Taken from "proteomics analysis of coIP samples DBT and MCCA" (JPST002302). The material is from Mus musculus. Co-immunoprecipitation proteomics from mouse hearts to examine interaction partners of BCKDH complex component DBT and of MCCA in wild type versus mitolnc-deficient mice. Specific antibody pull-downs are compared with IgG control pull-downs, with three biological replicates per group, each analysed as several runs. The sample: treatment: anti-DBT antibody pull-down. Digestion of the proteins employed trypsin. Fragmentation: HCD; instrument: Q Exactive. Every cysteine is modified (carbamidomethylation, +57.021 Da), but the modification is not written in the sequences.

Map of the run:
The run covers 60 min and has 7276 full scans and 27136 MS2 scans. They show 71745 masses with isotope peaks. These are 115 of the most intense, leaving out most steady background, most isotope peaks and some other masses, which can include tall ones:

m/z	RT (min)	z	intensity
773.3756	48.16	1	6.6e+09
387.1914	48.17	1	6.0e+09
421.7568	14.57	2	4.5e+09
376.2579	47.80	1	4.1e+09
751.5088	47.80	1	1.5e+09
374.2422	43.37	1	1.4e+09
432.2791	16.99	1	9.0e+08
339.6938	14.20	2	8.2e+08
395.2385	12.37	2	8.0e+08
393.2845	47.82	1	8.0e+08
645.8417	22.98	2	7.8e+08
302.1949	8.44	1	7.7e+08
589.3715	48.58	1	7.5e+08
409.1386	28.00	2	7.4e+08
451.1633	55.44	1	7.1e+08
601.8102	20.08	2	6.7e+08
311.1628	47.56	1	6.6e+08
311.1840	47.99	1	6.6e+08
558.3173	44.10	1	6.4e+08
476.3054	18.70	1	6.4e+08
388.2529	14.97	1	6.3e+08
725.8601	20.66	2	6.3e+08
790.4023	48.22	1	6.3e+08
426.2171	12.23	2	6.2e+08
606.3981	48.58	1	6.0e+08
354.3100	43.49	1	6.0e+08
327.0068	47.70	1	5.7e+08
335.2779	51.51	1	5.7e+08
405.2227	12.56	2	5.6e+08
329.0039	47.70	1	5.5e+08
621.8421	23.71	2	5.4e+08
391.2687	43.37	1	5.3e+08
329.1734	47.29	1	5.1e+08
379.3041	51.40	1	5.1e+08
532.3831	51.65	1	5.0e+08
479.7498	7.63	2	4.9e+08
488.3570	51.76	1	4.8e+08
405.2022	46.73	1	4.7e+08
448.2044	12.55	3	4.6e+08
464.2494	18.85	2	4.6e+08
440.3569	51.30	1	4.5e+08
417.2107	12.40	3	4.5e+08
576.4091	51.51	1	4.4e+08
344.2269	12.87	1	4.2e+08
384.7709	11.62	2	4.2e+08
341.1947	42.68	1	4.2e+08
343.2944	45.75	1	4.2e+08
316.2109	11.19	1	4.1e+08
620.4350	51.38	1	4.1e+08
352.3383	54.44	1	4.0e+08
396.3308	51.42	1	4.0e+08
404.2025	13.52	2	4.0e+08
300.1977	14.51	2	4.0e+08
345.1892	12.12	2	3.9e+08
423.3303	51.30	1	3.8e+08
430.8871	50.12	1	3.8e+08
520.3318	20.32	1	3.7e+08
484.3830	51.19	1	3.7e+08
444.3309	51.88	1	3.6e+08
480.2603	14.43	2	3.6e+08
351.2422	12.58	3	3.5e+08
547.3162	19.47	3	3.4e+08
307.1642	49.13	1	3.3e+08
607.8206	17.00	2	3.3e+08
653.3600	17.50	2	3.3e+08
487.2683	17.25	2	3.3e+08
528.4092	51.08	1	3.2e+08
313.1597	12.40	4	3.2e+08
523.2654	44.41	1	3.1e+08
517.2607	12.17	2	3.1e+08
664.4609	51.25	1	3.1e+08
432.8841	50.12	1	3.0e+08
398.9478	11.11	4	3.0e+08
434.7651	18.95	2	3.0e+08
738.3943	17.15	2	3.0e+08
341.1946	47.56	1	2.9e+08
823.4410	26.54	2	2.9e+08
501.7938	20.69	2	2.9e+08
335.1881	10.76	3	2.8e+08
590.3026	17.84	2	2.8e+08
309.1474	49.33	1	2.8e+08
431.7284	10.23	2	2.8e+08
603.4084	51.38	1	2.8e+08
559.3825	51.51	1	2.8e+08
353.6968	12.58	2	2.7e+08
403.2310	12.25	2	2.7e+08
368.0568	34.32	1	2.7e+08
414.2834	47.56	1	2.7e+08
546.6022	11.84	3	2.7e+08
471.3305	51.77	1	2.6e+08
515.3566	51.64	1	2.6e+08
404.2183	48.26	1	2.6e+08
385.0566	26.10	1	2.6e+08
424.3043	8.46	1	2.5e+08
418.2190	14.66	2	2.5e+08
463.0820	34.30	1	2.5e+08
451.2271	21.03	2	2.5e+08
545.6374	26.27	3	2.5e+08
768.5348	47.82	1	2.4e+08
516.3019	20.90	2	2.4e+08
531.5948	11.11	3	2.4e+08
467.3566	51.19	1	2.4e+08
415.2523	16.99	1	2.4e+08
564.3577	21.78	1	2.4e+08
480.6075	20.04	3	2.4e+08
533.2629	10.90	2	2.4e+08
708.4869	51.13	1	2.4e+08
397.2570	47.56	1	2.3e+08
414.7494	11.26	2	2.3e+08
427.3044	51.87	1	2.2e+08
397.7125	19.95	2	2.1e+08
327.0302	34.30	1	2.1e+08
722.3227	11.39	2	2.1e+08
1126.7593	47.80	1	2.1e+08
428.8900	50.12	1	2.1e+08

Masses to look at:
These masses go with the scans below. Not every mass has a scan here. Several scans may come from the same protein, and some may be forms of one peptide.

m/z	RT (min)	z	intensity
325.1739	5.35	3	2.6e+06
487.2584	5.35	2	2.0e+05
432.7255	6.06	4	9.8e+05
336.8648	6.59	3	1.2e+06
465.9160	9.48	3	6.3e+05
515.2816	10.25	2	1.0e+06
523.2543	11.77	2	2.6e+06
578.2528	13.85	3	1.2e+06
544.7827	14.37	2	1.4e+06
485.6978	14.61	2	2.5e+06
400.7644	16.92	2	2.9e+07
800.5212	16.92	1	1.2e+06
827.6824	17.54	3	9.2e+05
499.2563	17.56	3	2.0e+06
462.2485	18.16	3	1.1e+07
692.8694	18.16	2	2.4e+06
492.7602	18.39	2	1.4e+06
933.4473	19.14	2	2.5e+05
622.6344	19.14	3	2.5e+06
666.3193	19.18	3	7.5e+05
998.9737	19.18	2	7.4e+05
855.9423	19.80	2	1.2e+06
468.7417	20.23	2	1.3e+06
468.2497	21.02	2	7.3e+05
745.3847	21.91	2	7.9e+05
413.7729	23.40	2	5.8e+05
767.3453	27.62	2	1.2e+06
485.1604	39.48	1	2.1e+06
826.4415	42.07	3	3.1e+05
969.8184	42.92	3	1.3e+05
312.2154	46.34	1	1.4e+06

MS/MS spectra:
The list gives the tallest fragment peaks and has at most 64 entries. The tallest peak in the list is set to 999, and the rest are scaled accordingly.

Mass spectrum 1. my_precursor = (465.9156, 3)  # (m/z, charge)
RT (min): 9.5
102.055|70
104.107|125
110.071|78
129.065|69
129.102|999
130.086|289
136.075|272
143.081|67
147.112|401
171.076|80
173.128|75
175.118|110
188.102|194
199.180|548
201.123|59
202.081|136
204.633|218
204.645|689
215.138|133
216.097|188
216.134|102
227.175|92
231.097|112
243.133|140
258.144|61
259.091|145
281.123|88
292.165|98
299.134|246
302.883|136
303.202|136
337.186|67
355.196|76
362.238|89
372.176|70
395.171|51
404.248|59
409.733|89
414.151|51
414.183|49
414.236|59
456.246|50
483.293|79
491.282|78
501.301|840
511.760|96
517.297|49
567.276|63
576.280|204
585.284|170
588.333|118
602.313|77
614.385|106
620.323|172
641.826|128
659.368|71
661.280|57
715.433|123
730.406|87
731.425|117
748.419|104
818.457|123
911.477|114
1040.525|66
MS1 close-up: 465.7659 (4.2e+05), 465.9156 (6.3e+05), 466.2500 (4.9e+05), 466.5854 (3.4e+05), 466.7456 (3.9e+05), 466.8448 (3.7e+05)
Candidates, best first:
1) LLEQ(deam)YKEESKK - confident
Source protein: Heterogeneous nuclear ribonucleoprotein U (Hnrnpu, Q8VEK3)
Assigned peaks: immonium E 102.06 | y1-H2O+ 129.10 | y1-NH3+ 130.09 | immonium Y 136.08 | y1+ 147.11 | a2+ 199.18 | b2+ 227.18 | y3+ 362.24 | internal LEQ(deam) 372.18 | y7++ 456.25 | y4+ 491.28 | y8-H2O++ 511.76 | y9-H2O++ 576.28 | y9++ 585.28 | y5-H2O+ 602.31 | y5+ 620.32 | y10++ 641.83 | y6-H2O+ 730.41 | y6+ 748.42 | y7+ 911.48 | y8+ 1040.53

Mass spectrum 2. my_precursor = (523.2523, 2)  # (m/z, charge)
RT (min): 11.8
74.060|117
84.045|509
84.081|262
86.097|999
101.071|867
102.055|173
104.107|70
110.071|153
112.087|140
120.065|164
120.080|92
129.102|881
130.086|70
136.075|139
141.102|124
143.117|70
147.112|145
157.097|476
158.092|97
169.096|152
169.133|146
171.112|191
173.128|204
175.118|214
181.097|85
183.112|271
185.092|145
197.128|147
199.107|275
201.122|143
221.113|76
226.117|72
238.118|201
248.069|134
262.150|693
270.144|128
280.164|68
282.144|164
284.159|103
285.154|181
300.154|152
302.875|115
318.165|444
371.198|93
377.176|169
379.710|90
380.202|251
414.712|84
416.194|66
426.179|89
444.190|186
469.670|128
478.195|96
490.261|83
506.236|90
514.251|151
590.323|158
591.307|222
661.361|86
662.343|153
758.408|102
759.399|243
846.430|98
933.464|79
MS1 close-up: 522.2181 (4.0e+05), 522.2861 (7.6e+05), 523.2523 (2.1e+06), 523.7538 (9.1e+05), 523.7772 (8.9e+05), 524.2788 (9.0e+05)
Candidates, best first:
1) GVQPVSCPTT - confident
Source protein: Laminin subunit alpha-2 (Lama2, Q60675)
Assigned peaks: immonium T 74.06 | immonium Q-NH3 84.05 | immonium Q 101.07 | y1-H2O+ 102.06 | y1+ 120.07 | a2+ 129.10 | b2+ 157.10 | y2+ 221.11 | internal PVS 284.16 | b3+ 285.15 | y3-H2O+ 300.15 | y3+ 318.17 | internal PVSC 444.19 | y4+ 478.20 | precursor-H2O++ 514.25

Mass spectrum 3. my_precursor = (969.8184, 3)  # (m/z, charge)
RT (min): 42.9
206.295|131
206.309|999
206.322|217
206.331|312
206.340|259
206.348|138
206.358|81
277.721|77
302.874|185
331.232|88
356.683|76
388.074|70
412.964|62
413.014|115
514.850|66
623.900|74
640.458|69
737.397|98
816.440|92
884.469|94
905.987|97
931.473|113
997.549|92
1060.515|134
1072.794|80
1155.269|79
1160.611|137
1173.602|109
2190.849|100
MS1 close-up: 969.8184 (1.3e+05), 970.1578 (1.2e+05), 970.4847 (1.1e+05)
Candidates, best first:
1) GPQMPLIFLYVVDTCIEDEDLQALK - fairly confident
Source protein: Protein transport protein Sec23A (Sec23a, Q01405)
Assigned peaks: y3+ 331.23 | b7+ 737.40 | y7+ 816.44 | b8+ 884.47 | y8+ 931.47 | b9+ 997.55 | y9+ 1060.52 | b10+ 1160.61 | y10+ 1173.60

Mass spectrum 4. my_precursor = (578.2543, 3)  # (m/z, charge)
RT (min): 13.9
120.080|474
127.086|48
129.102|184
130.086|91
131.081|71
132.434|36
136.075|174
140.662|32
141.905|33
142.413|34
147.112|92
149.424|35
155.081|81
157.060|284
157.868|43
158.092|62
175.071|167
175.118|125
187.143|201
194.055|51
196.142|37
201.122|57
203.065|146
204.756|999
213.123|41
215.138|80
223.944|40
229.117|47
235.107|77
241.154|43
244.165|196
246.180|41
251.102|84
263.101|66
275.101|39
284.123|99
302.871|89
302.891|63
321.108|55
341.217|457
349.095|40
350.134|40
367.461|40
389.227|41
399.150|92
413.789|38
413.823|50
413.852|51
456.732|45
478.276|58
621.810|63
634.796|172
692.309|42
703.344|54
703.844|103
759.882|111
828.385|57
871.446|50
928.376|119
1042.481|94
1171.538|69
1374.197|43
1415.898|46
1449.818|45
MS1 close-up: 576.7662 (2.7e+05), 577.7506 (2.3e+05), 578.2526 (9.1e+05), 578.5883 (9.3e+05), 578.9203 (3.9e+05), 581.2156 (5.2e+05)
Candidates, best first:
1) SDFDPGQ(deam)DTYQHPPK - tentative
2) SDFDPGQDTYQ(deam)HPPK - tentative
Localization is not certain.
Source protein: Aconitate hydratase, mitochondrial (Aco2, Q99KI0)
Assigned peaks, assuming the first: immonium F 120.08 | y1-H2O+ 129.10 | y1-NH3+ 130.09 | immonium Y 136.08 | y1+ 147.11 | a2+ 175.07 | b2+ 203.07 | y2+ 244.17 | internal PGQ(deam) 284.12 | y3+ 341.22 | b3+ 350.13 | internal DPGQ(deam) 399.15 | y4+ 478.28 | y11++ 634.80 | y12++ 692.31 | y10+ 1171.54

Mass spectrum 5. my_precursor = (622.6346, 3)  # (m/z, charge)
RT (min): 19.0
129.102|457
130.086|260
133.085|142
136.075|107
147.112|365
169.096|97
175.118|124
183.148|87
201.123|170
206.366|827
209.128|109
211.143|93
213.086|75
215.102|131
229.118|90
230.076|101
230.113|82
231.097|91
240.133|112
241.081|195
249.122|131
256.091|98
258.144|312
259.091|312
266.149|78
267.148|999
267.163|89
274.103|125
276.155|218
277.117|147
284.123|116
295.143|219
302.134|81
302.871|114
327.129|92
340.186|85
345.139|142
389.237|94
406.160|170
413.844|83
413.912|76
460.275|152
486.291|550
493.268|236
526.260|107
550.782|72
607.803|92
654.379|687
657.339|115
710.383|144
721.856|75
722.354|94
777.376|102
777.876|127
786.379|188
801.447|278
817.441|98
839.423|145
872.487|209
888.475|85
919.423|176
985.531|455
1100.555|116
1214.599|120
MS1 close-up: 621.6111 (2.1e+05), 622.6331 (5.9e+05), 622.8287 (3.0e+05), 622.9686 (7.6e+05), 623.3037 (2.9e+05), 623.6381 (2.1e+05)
Candidates, best first:
1) FFEEVNDPAKNDALEK - confident
Source protein: Very long-chain specific acyl-CoA dehydrogenase, mitochondrial (Acadvl, P50544)
Assigned peaks: y1-H2O+ 129.10 | y1-NH3+ 130.09 | y1+ 147.11 | y2-H2O+ 258.14 | a2+ 267.15 | y2+ 276.16 | internal DPA 284.12 | b2+ 295.14 | internal NDP 327.13 | y3+ 389.24 | internal FEE 406.16 | y4+ 460.28 | y9++ 493.27 | internal PAKND 526.26 | y10++ 550.78 | y11++ 607.80 | y12++ 657.34 | y13++ 721.86 | y13++ M+1 722.35 | y14-H2O++ 777.38 | y14-H2O++ M+1 777.88 | y14++ 786.38 | y7+ 817.44 | y8+ 888.48 | y9+ 985.53 | y10+ 1100.56 | y11+ 1214.60

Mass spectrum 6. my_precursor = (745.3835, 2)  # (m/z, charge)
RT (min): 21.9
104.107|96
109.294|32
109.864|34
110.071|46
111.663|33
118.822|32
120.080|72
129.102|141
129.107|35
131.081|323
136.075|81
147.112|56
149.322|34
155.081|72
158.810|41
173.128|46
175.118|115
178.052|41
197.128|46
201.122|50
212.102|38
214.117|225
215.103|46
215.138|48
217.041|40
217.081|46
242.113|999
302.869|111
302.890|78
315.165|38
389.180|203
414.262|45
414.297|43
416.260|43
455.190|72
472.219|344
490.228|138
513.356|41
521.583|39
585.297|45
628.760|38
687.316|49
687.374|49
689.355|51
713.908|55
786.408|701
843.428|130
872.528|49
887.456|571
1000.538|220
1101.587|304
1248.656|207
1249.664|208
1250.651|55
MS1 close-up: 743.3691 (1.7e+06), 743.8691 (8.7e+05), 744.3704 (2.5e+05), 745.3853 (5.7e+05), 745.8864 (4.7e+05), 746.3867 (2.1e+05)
Candidates, best first:
1) (+26)-SQFTITPGSEQIR - fairly confident
Source protein: Aconitate hydratase, mitochondrial (Aco2, Q99KI0)
Assigned peaks: immonium F 120.08 | internal PG 155.08 | y1+ 175.12 | internal TI-H2O 197.13 | a2+ 214.12 | internal TI 215.14 | internal SE 217.08 | b2+ 242.11 | b3+ 389.18 | y3+ 416.26 | b4-H2O+ 472.22 | b4+ 490.23 | b5-H2O+ 585.30 | y6+ 689.36 | y7+ 786.41 | y8+ 887.46 | y9+ 1000.54 | y10+ 1101.59 | y11+ 1248.66 | y11+ M+1 1249.66

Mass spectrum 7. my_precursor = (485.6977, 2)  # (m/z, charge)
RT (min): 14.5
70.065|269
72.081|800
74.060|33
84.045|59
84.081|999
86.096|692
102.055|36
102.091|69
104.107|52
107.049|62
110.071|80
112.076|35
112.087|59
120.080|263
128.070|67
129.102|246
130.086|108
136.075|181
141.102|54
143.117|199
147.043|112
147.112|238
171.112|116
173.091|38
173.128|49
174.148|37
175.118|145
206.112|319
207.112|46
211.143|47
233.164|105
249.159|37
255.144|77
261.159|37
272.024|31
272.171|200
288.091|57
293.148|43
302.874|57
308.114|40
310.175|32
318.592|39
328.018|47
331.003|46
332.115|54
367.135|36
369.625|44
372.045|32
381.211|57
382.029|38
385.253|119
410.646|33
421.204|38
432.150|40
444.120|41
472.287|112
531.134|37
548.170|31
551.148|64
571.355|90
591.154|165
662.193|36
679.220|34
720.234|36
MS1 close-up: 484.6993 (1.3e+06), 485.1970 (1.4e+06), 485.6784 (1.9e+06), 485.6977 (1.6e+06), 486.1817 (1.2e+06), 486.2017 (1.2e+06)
Candidates, best first: not identified

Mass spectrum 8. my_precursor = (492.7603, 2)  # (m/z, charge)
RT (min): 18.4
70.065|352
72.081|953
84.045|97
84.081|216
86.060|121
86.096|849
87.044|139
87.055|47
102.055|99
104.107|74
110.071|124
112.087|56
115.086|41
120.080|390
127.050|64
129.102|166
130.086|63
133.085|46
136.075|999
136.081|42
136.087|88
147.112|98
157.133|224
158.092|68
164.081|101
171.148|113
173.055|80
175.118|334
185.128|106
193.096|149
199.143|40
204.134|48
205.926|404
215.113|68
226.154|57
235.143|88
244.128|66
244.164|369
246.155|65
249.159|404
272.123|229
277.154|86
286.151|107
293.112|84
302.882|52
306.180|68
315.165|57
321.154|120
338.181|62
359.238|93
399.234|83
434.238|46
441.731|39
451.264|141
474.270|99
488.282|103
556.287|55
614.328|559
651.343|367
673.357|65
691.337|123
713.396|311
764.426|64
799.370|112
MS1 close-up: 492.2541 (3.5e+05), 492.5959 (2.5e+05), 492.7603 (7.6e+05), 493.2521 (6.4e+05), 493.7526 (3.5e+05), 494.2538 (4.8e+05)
Candidates, best first:
1) GDVVYIYR - confident
Source protein: Sorbin and SH3 domain containing 1 (Sorbs1, A0A668KL65)
Assigned peaks: immonium V 72.08 | immonium L/I 86.10 | immonium R-NH3 112.09 | immonium Y 136.08 | y1-NH3+ 158.09 | internal VV-CO 171.15 | b2+ 173.06 | y1+ 175.12 | internal VV 199.14 | a3+ 244.13 | internal YI-CO 249.16 | b3+ 272.12 | internal YI 277.15 | y2-NH3+ 321.15 | y2+ 338.18 | y3-NH3+ 434.24 | y3+ 451.26 | y4+ 614.33 | y5+ 713.40

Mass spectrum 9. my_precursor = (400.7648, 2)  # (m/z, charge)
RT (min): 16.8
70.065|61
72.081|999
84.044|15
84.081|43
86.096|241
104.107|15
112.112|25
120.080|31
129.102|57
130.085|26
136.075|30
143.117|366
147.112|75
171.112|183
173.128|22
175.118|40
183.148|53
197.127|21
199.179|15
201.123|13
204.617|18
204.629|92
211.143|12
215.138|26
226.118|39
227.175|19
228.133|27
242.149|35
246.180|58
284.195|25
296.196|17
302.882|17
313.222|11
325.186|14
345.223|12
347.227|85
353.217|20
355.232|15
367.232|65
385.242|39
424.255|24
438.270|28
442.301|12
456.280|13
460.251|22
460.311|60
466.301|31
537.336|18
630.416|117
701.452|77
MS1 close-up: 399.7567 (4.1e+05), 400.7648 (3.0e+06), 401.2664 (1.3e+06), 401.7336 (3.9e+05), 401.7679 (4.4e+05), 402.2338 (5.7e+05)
Candidates, best first:
1) VAGILTVK - confident
Source protein: Aconitate hydratase, mitochondrial (Aco2, Q99KI0)
Assigned peaks: immonium V 72.08 | immonium K-NH3 84.08 | immonium L/I 86.10 | y1-H2O+ 129.10 | y1-NH3+ 130.09 | a2+ 143.12 | y1+ 147.11 | b2+ 171.11 | internal TV-CO 173.13 | internal LT-H2O 197.13 | internal IL-CO 199.18 | internal TV 201.12 | internal LT 215.14 | internal IL 227.18 | b3+ 228.13 | internal AGI 242.15 | y2+ 246.18 | internal GIL 284.20 | y3+ 347.23 | internal AGIL 355.23 | internal GILT 385.24 | y4-H2O+ 442.30 | y4+ 460.31 | b6-H2O+ 537.34 | y6+ 630.42 | y7+ 701.45

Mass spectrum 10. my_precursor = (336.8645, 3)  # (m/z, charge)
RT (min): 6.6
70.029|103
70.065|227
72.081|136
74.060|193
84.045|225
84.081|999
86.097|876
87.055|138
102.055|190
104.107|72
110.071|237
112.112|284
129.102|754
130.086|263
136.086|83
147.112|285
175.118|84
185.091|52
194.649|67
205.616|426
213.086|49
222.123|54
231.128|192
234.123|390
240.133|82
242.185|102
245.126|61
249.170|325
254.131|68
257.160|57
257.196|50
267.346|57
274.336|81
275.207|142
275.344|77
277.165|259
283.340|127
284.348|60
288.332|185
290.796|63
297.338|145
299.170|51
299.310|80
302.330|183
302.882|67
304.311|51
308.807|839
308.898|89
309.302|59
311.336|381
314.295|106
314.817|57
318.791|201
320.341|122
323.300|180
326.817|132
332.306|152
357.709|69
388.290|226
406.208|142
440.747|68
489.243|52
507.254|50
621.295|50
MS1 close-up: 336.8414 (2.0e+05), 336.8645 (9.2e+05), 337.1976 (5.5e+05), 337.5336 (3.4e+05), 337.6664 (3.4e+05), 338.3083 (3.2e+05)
Candidates, best first:
1) (+26)-IHETNLKK - fairly confident
Source protein: Aconitate hydratase, mitochondrial (Aco2, Q99KI0)
Assigned peaks: y1++ 74.06 | immonium E-H2O 84.05 | immonium K-NH3 84.08 | immonium L/I 86.10 | immonium N 87.06 | immonium E 102.06 | immonium H 110.07 | a1+ 112.11 | y1-H2O+ 129.10 | y1-NH3+ 130.09 | y1+ 147.11 | y3++ 194.65 | b4-H2O++ 245.13 | a2+ 249.17 | b4++ 254.13 | y2-H2O+ 257.20 | y2+ 275.21 | b2+ 277.17 | y6-H2O++ 357.71 | y3+ 388.29 | b3+ 406.21 | b4-H2O+ 489.24 | b4+ 507.25 | b5+ 621.30

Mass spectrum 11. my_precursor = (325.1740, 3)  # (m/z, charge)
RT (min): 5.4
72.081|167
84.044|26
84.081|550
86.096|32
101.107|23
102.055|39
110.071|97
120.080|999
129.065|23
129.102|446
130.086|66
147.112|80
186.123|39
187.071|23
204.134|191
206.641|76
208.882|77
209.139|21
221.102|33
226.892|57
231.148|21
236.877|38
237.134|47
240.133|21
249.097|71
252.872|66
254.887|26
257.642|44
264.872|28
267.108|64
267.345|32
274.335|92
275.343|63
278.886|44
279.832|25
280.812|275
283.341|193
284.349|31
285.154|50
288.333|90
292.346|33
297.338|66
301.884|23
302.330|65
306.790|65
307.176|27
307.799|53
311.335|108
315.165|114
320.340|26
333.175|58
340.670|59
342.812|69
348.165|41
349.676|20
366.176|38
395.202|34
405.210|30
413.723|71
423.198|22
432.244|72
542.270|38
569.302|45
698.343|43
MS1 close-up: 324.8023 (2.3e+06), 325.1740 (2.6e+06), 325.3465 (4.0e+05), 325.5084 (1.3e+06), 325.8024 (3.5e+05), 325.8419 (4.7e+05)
Candidates, best first:
1) FKEHVEGK - confident
Source protein: Puromycin-sensitive aminopeptidase (Npepps, Q11011)
Assigned peaks: immonium V 72.08 | immonium E-H2O 84.04 | immonium K-NH3 84.08 | immonium K 101.11 | immonium E 102.06 | immonium H 110.07 | immonium F 120.08 | y1-H2O+ 129.10 | y1-NH3+ 130.09 | y1+ 147.11 | y2-H2O+ 186.12 | y2+ 204.13 | y5++ 285.15 | y3-H2O+ 315.17 | y3+ 333.18 | y6-H2O++ 340.67 | internal EHV-H2O 348.17 | y6++ 349.68 | internal EHV 366.18 | internal KEH 395.20 | b3+ 405.21 | y7++ 413.72 | internal HVEG 423.20 | y4+ 432.24 | b4+ 542.27 | y5+ 569.30 | y6+ 698.34

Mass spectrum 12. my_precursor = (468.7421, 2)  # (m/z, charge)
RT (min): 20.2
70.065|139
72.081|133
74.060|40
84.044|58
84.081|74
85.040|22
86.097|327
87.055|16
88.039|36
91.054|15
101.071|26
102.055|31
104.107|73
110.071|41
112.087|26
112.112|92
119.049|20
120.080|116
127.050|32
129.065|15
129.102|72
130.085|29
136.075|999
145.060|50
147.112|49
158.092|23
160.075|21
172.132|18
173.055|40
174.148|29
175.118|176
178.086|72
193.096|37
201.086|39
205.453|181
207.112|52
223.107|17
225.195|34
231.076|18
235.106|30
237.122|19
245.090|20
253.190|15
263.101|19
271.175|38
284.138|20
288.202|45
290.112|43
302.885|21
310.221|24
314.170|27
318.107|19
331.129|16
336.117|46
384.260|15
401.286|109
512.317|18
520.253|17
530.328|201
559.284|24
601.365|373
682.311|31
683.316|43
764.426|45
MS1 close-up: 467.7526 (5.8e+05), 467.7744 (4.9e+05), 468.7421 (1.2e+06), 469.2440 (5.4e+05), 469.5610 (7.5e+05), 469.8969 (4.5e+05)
Candidates, best first:
1) DGYAQ(deam)ILR - confident
Source protein: Aconitate hydratase, mitochondrial (Aco2, Q99KI0)
Assigned peaks: immonium L/I 86.10 | a1+ 88.04 | immonium R-NH3 112.09 | immonium Y 136.08 | a2+ 145.06 | y1-NH3+ 158.09 | b2+ 173.06 | y1+ 175.12 | internal AQ(deam) 201.09 | internal YA-CO 207.11 | internal YA 235.11 | y2-NH3+ 271.18 | y2+ 288.20 | internal AQ(deam)I 314.17 | b3-H2O+ 318.11 | b3+ 336.12 | y3-NH3+ 384.26 | y3+ 401.29 | y4-H2O+ 512.32 | y4+ 530.33 | y5+ 601.37 | y6+ 764.43

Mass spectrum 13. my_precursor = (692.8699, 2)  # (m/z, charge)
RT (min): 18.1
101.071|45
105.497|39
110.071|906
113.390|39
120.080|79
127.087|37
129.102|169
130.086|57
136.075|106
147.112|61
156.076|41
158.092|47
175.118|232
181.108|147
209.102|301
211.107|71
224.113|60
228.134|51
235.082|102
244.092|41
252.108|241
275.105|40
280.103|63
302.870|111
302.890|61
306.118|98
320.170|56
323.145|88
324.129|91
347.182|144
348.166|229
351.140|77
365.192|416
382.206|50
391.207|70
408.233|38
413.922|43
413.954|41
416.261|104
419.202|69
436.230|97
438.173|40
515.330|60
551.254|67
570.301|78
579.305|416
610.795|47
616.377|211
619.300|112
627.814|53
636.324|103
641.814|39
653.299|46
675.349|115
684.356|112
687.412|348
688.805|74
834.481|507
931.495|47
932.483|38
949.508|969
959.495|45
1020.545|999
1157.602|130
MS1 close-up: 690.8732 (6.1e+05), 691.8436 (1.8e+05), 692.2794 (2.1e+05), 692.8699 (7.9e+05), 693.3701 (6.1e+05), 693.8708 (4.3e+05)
Candidates, best first:
1) INHADFATVQLR - confident
Source protein: Laminin subunit alpha-2 (Lama2, Q60675)
Assigned peaks: immonium Q 101.07 | immonium H 110.07 | immonium F 120.08 | y1-NH3+ 158.09 | y1+ 175.12 | internal HA-CO 181.11 | internal HA 209.10 | b2-NH3+ 211.11 | internal NH-CO 224.11 | b2+ 228.13 | internal NH 252.11 | internal NHA 323.15 | internal HAD 324.13 | b3-H2O+ 347.18 | b3-NH3+ 348.17 | b3+ 365.19 | a4+ 408.23 | y3+ 416.26 | b4-NH3+ 419.20 | b4+ 436.23 | internal NHAD 438.17 | y4+ 515.33 | b5+ 551.25 | y10-H2O++ 570.30 | y10++ 579.31 | y5+ 616.38 | y11-NH3++ 627.81 | y11++ 636.32 | precursor-NH3++ 684.36 | y6+ 687.41 | y7+ 834.48 | y8-H2O+ 931.50 | y8-NH3+ 932.48 | y8+ 949.51 | y9+ 1020.55 | y10+ 1157.60

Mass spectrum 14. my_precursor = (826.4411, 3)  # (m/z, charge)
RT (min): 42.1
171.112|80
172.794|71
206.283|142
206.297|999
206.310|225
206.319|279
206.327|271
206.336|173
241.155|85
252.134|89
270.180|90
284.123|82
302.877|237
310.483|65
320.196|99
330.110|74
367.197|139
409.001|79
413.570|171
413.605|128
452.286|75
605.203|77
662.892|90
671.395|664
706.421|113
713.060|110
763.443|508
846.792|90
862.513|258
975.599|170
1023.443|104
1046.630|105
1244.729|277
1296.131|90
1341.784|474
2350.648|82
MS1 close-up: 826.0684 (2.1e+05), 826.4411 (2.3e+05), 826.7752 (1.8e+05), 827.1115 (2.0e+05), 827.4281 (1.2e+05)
Candidates, best first:
1) ESMQM(ox)SLSLLPPTALVGLITFGR - fairly confident
2) ESM(ox)QMSLSLLPPTALVGLITFGR - doubtful
Localization is not certain.
Source protein: Protein transport protein Sec23A (Sec23a, Q01405)
Assigned peaks, assuming the first: internal GL 171.11 | internal LVG 270.18 | b3-H2O+ 330.11 | internal PPTA 367.20 | b5-H2O+ 605.20 | y13++ 671.40 | y6+ 706.42 | y7+ 763.44 | y8+ 862.51 | y9+ 975.60 | b9+ 1023.44 | y10+ 1046.63 | y12+ 1244.73 | y13+ 1341.78

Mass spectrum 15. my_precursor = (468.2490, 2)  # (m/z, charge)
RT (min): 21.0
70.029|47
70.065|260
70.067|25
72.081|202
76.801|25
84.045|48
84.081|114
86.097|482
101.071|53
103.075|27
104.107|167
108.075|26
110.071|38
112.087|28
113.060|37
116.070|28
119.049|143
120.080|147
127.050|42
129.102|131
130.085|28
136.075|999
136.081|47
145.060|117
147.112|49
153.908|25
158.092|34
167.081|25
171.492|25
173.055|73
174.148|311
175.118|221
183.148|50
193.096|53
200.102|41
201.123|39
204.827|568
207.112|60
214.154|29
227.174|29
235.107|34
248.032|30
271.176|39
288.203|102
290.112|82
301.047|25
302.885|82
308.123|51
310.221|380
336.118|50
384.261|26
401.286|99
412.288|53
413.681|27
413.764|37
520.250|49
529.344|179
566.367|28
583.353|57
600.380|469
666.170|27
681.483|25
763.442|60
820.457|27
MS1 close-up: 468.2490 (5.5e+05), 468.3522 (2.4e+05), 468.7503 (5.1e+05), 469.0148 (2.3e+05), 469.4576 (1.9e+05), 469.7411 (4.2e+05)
Compared with scan 12, the neutral mass is about 0.99 Da lighter. The peaks in common include scan 12's b2+, b3+, y1+, y2+ and y3+. Moved by the same mass: that scan's y4+ to 529.34, y5+ to 600.38, y6+ to 763.44.
Candidates, best first:
1) DGYAQILR - confident
Source protein: Aconitate hydratase, mitochondrial (Aco2, Q99KI0)
Assigned peaks: immonium Q-NH3 84.05 | immonium L/I 86.10 | immonium Q 101.07 | immonium R-NH3 112.09 | immonium Y 136.08 | a2+ 145.06 | y1-NH3+ 158.09 | b2+ 173.06 | y1+ 175.12 | internal AQ 200.10 | internal YA-CO 207.11 | internal IL 227.17 | internal YA 235.11 | y2-NH3+ 271.18 | y2+ 288.20 | a3+ 308.12 | b3+ 336.12 | y3-NH3+ 384.26 | y3+ 401.29 | y4+ 529.34 | y5-NH3+ 583.35 | y5+ 600.38 | y6+ 763.44 | y7+ 820.46

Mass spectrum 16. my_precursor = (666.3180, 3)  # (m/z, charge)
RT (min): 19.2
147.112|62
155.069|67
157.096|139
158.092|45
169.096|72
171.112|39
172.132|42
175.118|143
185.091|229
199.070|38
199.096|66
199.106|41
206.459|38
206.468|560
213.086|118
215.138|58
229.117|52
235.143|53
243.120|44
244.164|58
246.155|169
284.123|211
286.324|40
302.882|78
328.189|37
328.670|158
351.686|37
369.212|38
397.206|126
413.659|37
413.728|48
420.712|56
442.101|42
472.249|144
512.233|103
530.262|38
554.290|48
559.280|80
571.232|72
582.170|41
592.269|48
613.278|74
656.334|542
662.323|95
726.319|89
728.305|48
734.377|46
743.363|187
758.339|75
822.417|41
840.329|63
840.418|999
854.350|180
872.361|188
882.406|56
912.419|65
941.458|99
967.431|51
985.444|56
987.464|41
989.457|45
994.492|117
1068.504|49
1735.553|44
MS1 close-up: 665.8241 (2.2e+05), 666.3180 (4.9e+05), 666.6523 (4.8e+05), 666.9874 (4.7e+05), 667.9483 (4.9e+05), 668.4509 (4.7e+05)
Candidates, best first:
1) DPALDTN(deam)GSLATPSPSPEAR - confident
Source protein: LIM domain-binding protein 3 (Ldb3, Q9JKS4)
Assigned peaks: y1-NH3+ 158.09 | internal PA 169.10 | internal TP-CO 171.11 | y1+ 175.12 | a2+ 185.09 | internal TP 199.11 | b2+ 213.09 | internal LD 229.12 | y2+ 246.16 | b3+ 284.12 | y6++ 328.67 | a4+ 369.21 | b4+ 397.21 | y8++ 420.71 | y4+ 472.25 | b5+ 512.23 | y11-H2O++ 554.29 | y5+ 559.28 | b6+ 613.28 | y6+ 656.33 | b7+ 728.31 | y7+ 743.36 | y8+ 840.42 | b9-H2O+ 854.35 | b9+ 872.36 | y9+ 941.46 | b10-H2O+ 967.43 | b10+ 985.44 | y10-H2O+ 994.49

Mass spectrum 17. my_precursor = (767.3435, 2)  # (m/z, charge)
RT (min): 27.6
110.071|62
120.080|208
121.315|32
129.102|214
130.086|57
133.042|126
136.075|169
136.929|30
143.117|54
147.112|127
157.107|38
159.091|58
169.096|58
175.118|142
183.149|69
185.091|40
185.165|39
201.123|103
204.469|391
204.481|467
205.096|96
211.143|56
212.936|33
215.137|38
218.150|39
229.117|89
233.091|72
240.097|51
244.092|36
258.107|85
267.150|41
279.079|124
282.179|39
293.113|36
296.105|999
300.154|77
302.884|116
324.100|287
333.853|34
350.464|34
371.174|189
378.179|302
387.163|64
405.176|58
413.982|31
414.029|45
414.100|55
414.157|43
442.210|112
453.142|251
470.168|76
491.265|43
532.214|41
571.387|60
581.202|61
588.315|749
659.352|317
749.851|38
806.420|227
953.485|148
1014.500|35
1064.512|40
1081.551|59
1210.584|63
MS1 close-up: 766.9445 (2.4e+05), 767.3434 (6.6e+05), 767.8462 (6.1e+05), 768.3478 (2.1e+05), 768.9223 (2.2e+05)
Candidates, best first:
1) CYEQFFAPICAK - confident
Source protein: LIM domain-binding protein 3 (Ldb3, Q9JKS4)
Assigned peaks: immonium F 120.08 | y1-H2O+ 129.10 | y1-NH3+ 130.09 | a1+ 133.04 | immonium Y 136.08 | y1+ 147.11 | internal AP 169.10 | internal PI-CO 183.15 | y2-NH3+ 201.12 | internal PI 211.14 | y2+ 218.15 | internal EQ-H2O 240.10 | internal EQ 258.11 | internal API 282.18 | internal YE 293.11 | a2+ 296.11 | b2+ 324.10 | internal PIC 371.17 | y3+ 378.18 | internal EQF-H2O 387.16 | internal EQF 405.18 | internal APIC 442.21 | b3+ 453.14 | y4+ 491.27 | b4+ 581.20 | y5+ 588.32 | y6+ 659.35 | y7+ 806.42 | y8+ 953.49 | y9-NH3+ 1064.51 | y9+ 1081.55 | y10+ 1210.58

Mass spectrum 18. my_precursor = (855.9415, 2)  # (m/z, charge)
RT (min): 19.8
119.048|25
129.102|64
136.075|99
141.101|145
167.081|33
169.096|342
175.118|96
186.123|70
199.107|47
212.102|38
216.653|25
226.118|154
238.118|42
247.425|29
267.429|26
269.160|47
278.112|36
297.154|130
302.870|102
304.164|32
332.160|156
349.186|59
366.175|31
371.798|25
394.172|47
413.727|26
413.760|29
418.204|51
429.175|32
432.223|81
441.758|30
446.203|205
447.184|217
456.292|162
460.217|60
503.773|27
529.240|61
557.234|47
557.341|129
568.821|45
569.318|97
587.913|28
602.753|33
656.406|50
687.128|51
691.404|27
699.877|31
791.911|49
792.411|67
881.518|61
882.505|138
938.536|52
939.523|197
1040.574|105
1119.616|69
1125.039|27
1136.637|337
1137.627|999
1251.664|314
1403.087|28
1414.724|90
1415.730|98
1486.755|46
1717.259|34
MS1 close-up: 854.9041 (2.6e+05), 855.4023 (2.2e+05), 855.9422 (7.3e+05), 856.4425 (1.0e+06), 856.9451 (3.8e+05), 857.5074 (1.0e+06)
Candidates, best first:
1) GAPAYNPTGPQ(deam)VTPLAR - fairly confident
Source protein: LIM domain-binding protein 3 (Ldb3, Q9JKS4)
Assigned peaks: immonium Y 136.08 | internal AP-CO 141.10 | internal AP 169.10 | y1+ 175.12 | internal PT 199.11 | internal NP 212.10 | b3+ 226.12 | a4+ 269.16 | internal YN 278.11 | b4+ 297.15 | internal PAY 332.16 | a5+ 432.22 | y8++ 441.76 | internal PAYN 446.20 | y4+ 456.29 | b5+ 460.22 | b6-NH3+ 557.23 | y5+ 557.34 | y11++ 569.32 | y6+ 656.41 | y15++ 791.91 | y15++ M+1 792.41 | y8+ 882.51 | y9+ 939.52 | y10+ 1040.57 | y11-H2O+ 1119.62 | y11+ 1137.63 | y12+ 1251.66 | y13+ 1414.72 | y13+ M+1 1415.73

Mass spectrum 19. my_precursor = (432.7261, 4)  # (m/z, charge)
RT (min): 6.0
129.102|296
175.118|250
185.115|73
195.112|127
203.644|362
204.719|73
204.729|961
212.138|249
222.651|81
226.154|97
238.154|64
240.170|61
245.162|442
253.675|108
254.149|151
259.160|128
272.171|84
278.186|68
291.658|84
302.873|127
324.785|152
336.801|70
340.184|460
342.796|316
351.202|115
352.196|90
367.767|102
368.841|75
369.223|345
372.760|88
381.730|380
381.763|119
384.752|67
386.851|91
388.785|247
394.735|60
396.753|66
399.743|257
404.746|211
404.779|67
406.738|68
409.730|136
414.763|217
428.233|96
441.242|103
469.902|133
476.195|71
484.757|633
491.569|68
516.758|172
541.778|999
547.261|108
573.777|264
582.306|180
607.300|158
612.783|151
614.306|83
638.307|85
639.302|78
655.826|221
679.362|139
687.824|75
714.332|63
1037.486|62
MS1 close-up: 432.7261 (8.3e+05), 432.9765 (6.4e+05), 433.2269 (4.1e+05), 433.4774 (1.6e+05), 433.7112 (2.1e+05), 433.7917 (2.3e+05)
Candidates, best first:
1) KKPPMNSM(ox)R(me2)GGMPPR - leaning
2) KKPPMNSMR(me2)GGM(ox)PPR - doubtful
Localization is not certain.
Source protein: RNA-binding protein EWS (Ewsr1, Q61545)
Assigned peaks, assuming the first: b2++ 129.10 | y1+ 175.12 | y3++ 185.12 | b4++ 226.15 | b2-NH3+ 240.17 | y2+ 272.17 | b6-NH3++ 340.18 | y3-NH3+ 352.20 | y3+ 369.22 | y9-CH4SO++ 484.76 | y9++ 516.76 | y10-CH4SO++ 541.78 | y10++ 573.78 | y11-CH4SO++ 607.30 | y6+ 614.31 | y11++ 639.30 | y12-CH4SO++ 655.83 | b6-NH3+ 679.36 | y12++ 687.82

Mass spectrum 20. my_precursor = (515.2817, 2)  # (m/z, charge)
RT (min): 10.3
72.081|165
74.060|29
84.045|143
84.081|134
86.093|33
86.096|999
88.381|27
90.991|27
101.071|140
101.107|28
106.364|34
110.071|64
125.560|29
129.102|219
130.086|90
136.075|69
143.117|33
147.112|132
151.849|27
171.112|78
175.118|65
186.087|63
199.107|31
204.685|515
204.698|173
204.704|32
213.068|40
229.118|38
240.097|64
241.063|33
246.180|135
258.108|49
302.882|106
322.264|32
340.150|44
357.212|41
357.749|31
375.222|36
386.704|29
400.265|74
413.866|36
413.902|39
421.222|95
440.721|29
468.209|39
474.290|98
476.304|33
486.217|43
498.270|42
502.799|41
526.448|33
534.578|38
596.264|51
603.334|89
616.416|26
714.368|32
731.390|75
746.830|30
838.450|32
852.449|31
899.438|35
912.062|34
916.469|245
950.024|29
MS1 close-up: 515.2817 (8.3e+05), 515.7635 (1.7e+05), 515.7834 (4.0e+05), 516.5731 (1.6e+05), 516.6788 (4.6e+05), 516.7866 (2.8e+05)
Candidates, best first:
1) IGQQEVEVK - confident
Source protein: Complement C3 (C3, P01027)
Assigned peaks: immonium V 72.08 | immonium E-H2O 84.05 | immonium K-NH3 84.08 | immonium L/I 86.10 | immonium Q 101.07 | immonium K 101.11 | y1-H2O+ 129.10 | y1-NH3+ 130.09 | a2+ 143.12 | y1+ 147.11 | b2+ 171.11 | internal GQ 186.09 | internal EV 229.12 | internal QE-H2O 240.10 | y2+ 246.18 | internal QE 258.11 | y3-H2O+ 357.21 | y3+ 375.22 | y7-H2O++ 421.22 | y4+ 474.29 | internal QEVE 486.22 | y5+ 603.33 | y6-NH3+ 714.37 | y6+ 731.39 | y8-NH3+ 899.44 | y8+ 916.47

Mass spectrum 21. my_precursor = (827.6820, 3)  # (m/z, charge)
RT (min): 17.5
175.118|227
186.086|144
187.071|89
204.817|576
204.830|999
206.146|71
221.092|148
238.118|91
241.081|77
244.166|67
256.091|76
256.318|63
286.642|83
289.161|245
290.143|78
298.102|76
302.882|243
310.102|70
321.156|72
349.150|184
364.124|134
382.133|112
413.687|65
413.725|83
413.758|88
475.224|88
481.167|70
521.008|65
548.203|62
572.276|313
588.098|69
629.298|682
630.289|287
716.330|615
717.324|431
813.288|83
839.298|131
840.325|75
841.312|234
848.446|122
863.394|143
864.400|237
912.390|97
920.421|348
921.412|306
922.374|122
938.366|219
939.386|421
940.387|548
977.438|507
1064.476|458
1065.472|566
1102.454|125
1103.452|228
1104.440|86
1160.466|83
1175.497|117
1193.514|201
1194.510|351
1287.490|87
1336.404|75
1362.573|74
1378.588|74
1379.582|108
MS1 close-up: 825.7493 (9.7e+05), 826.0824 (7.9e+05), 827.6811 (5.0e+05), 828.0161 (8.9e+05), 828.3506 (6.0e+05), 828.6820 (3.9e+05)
Candidates, best first:
1) Q(deam)DHPSSMGVYGQESGGFSGPGENR - confident
Source protein: RNA-binding protein EWS (Ewsr1, Q61545)
Assigned peaks: y1+ 175.12 | internal GQ 186.09 | internal GE 187.07 | internal YG 221.09 | y4++ 238.12 | y5++ 286.64 | y2+ 289.16 | internal YGQ 349.15 | b3-H2O+ 364.12 | b3+ 382.13 | y4+ 475.22 | b5-H2O+ 548.20 | y5+ 572.28 | y6+ 629.30 | y7+ 716.33 | b8+ 841.31 | y8+ 863.39 | a9+ 912.39 | y9+ 920.42 | b9-H2O+ 922.37 | b9+ 940.39 | y10+ 977.44 | y11+ 1064.48 | y11+ M+1 1065.47 | b10+ 1103.45 | b11+ 1160.47 | y12-H2O+ 1175.50 | y12+ 1193.51 | y14+ 1378.59 | y14+ M+1 1379.58

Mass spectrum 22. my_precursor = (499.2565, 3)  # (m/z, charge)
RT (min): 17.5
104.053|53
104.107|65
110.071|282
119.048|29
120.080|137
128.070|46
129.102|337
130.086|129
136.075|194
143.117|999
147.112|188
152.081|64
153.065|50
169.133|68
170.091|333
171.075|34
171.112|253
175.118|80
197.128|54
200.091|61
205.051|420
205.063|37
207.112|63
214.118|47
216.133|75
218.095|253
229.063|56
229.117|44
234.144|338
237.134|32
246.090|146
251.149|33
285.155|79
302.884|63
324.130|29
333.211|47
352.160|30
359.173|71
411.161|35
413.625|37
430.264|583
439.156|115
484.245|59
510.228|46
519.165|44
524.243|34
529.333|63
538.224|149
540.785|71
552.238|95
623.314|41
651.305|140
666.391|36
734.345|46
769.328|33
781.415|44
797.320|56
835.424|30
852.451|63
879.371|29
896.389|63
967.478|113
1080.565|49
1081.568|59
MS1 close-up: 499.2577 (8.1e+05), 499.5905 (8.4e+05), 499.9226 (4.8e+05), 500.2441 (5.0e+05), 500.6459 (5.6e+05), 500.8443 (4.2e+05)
Candidates, best first:
1) AVNMLDADHVPVSK - confident
Source protein: Plakophilin-2 (Pkp2, Q9CQ73)
Assigned peaks: immonium M 104.05 | immonium H 110.07 | y1-H2O+ 129.10 | y1-NH3+ 130.09 | a2+ 143.12 | y1+ 147.11 | internal VP-CO 169.13 | b2+ 171.11 | internal VP 197.13 | internal VN 214.12 | y2-H2O+ 216.13 | internal NM-CO 218.10 | internal LD 229.12 | y2+ 234.14 | internal HV 237.13 | internal NM 246.09 | b3+ 285.16 | internal ADH 324.13 | y3+ 333.21 | internal DHV 352.16 | internal NML 359.17 | y4+ 430.26 | internal DADH 439.16 | y9++ 484.25 | y5+ 529.33 | y10++ 540.79 | y6+ 666.39 | y7+ 781.42 | y8-NH3+ 835.42 | y8+ 852.45 | y9+ 967.48 | y10+ 1080.57 | y10+ M+1 1081.57

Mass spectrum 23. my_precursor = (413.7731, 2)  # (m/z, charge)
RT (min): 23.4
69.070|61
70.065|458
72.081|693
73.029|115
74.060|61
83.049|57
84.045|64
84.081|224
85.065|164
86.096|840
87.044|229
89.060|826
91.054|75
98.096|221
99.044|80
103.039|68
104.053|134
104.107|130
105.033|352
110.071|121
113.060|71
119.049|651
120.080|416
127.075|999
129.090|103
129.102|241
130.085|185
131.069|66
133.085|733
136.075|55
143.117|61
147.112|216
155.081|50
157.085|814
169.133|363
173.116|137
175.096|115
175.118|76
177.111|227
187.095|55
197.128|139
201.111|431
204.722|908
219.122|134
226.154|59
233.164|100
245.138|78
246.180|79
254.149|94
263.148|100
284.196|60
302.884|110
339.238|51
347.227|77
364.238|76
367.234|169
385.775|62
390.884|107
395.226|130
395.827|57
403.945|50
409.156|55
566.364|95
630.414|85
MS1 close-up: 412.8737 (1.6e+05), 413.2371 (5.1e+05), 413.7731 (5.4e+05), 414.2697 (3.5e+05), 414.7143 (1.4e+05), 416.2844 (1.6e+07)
Against scan 9, the neutral mass is about 26.02 Da heavier. Recurring here: scan 9's y1+, y2+, y3+ and y6+. Moved by the same mass: scan 9's b2+ to 197.13, b3+ to 254.15.
Candidates, best first:
1) (+26)-VAGILTVK - leaning
Source protein: Aconitate hydratase, mitochondrial (Aco2, Q99KI0), if the peptide is right
Assigned peaks: immonium V 72.08 | immonium T 74.06 | immonium K-NH3 84.08 | immonium L/I 86.10 | a1+ 98.10 | y1-H2O+ 129.10 | y1-NH3+ 130.09 | y1+ 147.11 | a2+ 169.13 | b2+ 197.13 | a3+ 226.15 | y2+ 246.18 | b3+ 254.15 | internal GIL 284.20 | a4+ 339.24 | y3+ 347.23 | b4+ 367.23 | y6+ 630.41

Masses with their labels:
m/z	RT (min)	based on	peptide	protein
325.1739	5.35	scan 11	FKEHVEGK	Npepps
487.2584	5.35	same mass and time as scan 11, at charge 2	FKEHVEGK	Npepps
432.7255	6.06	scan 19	KKPPMNSM(ox)R(me2)GGMPPR (site uncertain)	Ewsr1
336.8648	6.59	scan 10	(+26)-IHETNLKK	Aco2
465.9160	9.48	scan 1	LLEQ(deam)YKEESKK	Hnrnpu
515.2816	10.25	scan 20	IGQQEVEVK	C3
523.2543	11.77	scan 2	GVQPVSCPTT	Lama2
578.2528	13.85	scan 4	SDFDPGQ(deam)DTYQHPPK (site uncertain)	Aco2
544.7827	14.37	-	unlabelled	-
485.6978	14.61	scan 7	unlabelled	-
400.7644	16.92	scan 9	VAGILTVK	Aco2
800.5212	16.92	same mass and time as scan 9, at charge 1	VAGILTVK	Aco2
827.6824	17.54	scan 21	Q(deam)DHPSSMGVYGQESGGFSGPGENR	Ewsr1
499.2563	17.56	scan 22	AVNMLDADHVPVSK	Pkp2
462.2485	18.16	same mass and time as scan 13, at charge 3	INHADFATVQLR	Lama2
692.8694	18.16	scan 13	INHADFATVQLR	Lama2
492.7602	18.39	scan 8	GDVVYIYR	Sorbs1
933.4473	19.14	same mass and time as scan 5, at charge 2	FFEEVNDPAKNDALEK	Acadvl
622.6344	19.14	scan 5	FFEEVNDPAKNDALEK	Acadvl
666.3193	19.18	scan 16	DPALDTN(deam)GSLATPSPSPEAR	Ldb3
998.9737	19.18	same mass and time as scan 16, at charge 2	DPALDTN(deam)GSLATPSPSPEAR	Ldb3
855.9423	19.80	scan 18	GAPAYNPTGPQ(deam)VTPLAR	Ldb3
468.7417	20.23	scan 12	DGYAQ(deam)ILR	Aco2
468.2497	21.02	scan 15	DGYAQILR	Aco2
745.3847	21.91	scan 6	(+26)-SQFTITPGSEQIR	Aco2
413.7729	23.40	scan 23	(+26)-VAGILTVK (uncertain)	Aco2, if the peptide is right
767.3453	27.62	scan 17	CYEQFFAPICAK	Ldb3
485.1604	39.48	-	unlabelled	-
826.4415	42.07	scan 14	ESMQM(ox)SLSLLPPTALVGLITFGR (site uncertain)	Sec23a
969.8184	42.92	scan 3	GPQMPLIFLYVVDTCIEDEDLQALK	Sec23a
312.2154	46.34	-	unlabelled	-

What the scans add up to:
- Scans 2 and 13: 2 peptides of Laminin subunit alpha-2 (Lama2, Q60675). These scans cover residues 2804-2815 and 3109-3118 of its 3118 residues.
- Scans 3 and 14: 2 peptides of Protein transport protein Sec23A (Sec23a, Q01405). These scans cover residues 124-171 of its 765 residues.
- Scans 4, 6, 9, 10, 12 and 15: 5 peptides of Aconitate hydratase, mitochondrial (Aco2, Q99KI0). These scans cover residues 251-258, 412-424, 430-437, 535-549 and 694-701 of its 780 residues. Scan 23 may belong here too.
- Scans 16, 17 and 18: 3 peptides of LIM domain-binding protein 3 (Ldb3, Q9JKS4). These scans cover residues 108-127, 513-529 and 597-608 of its 723 residues.
- Scans 19 and 21: 2 peptides of RNA-binding protein EWS (Ewsr1, Q61545). These scans cover residues 269-292 and 446-460 of its 655 residues.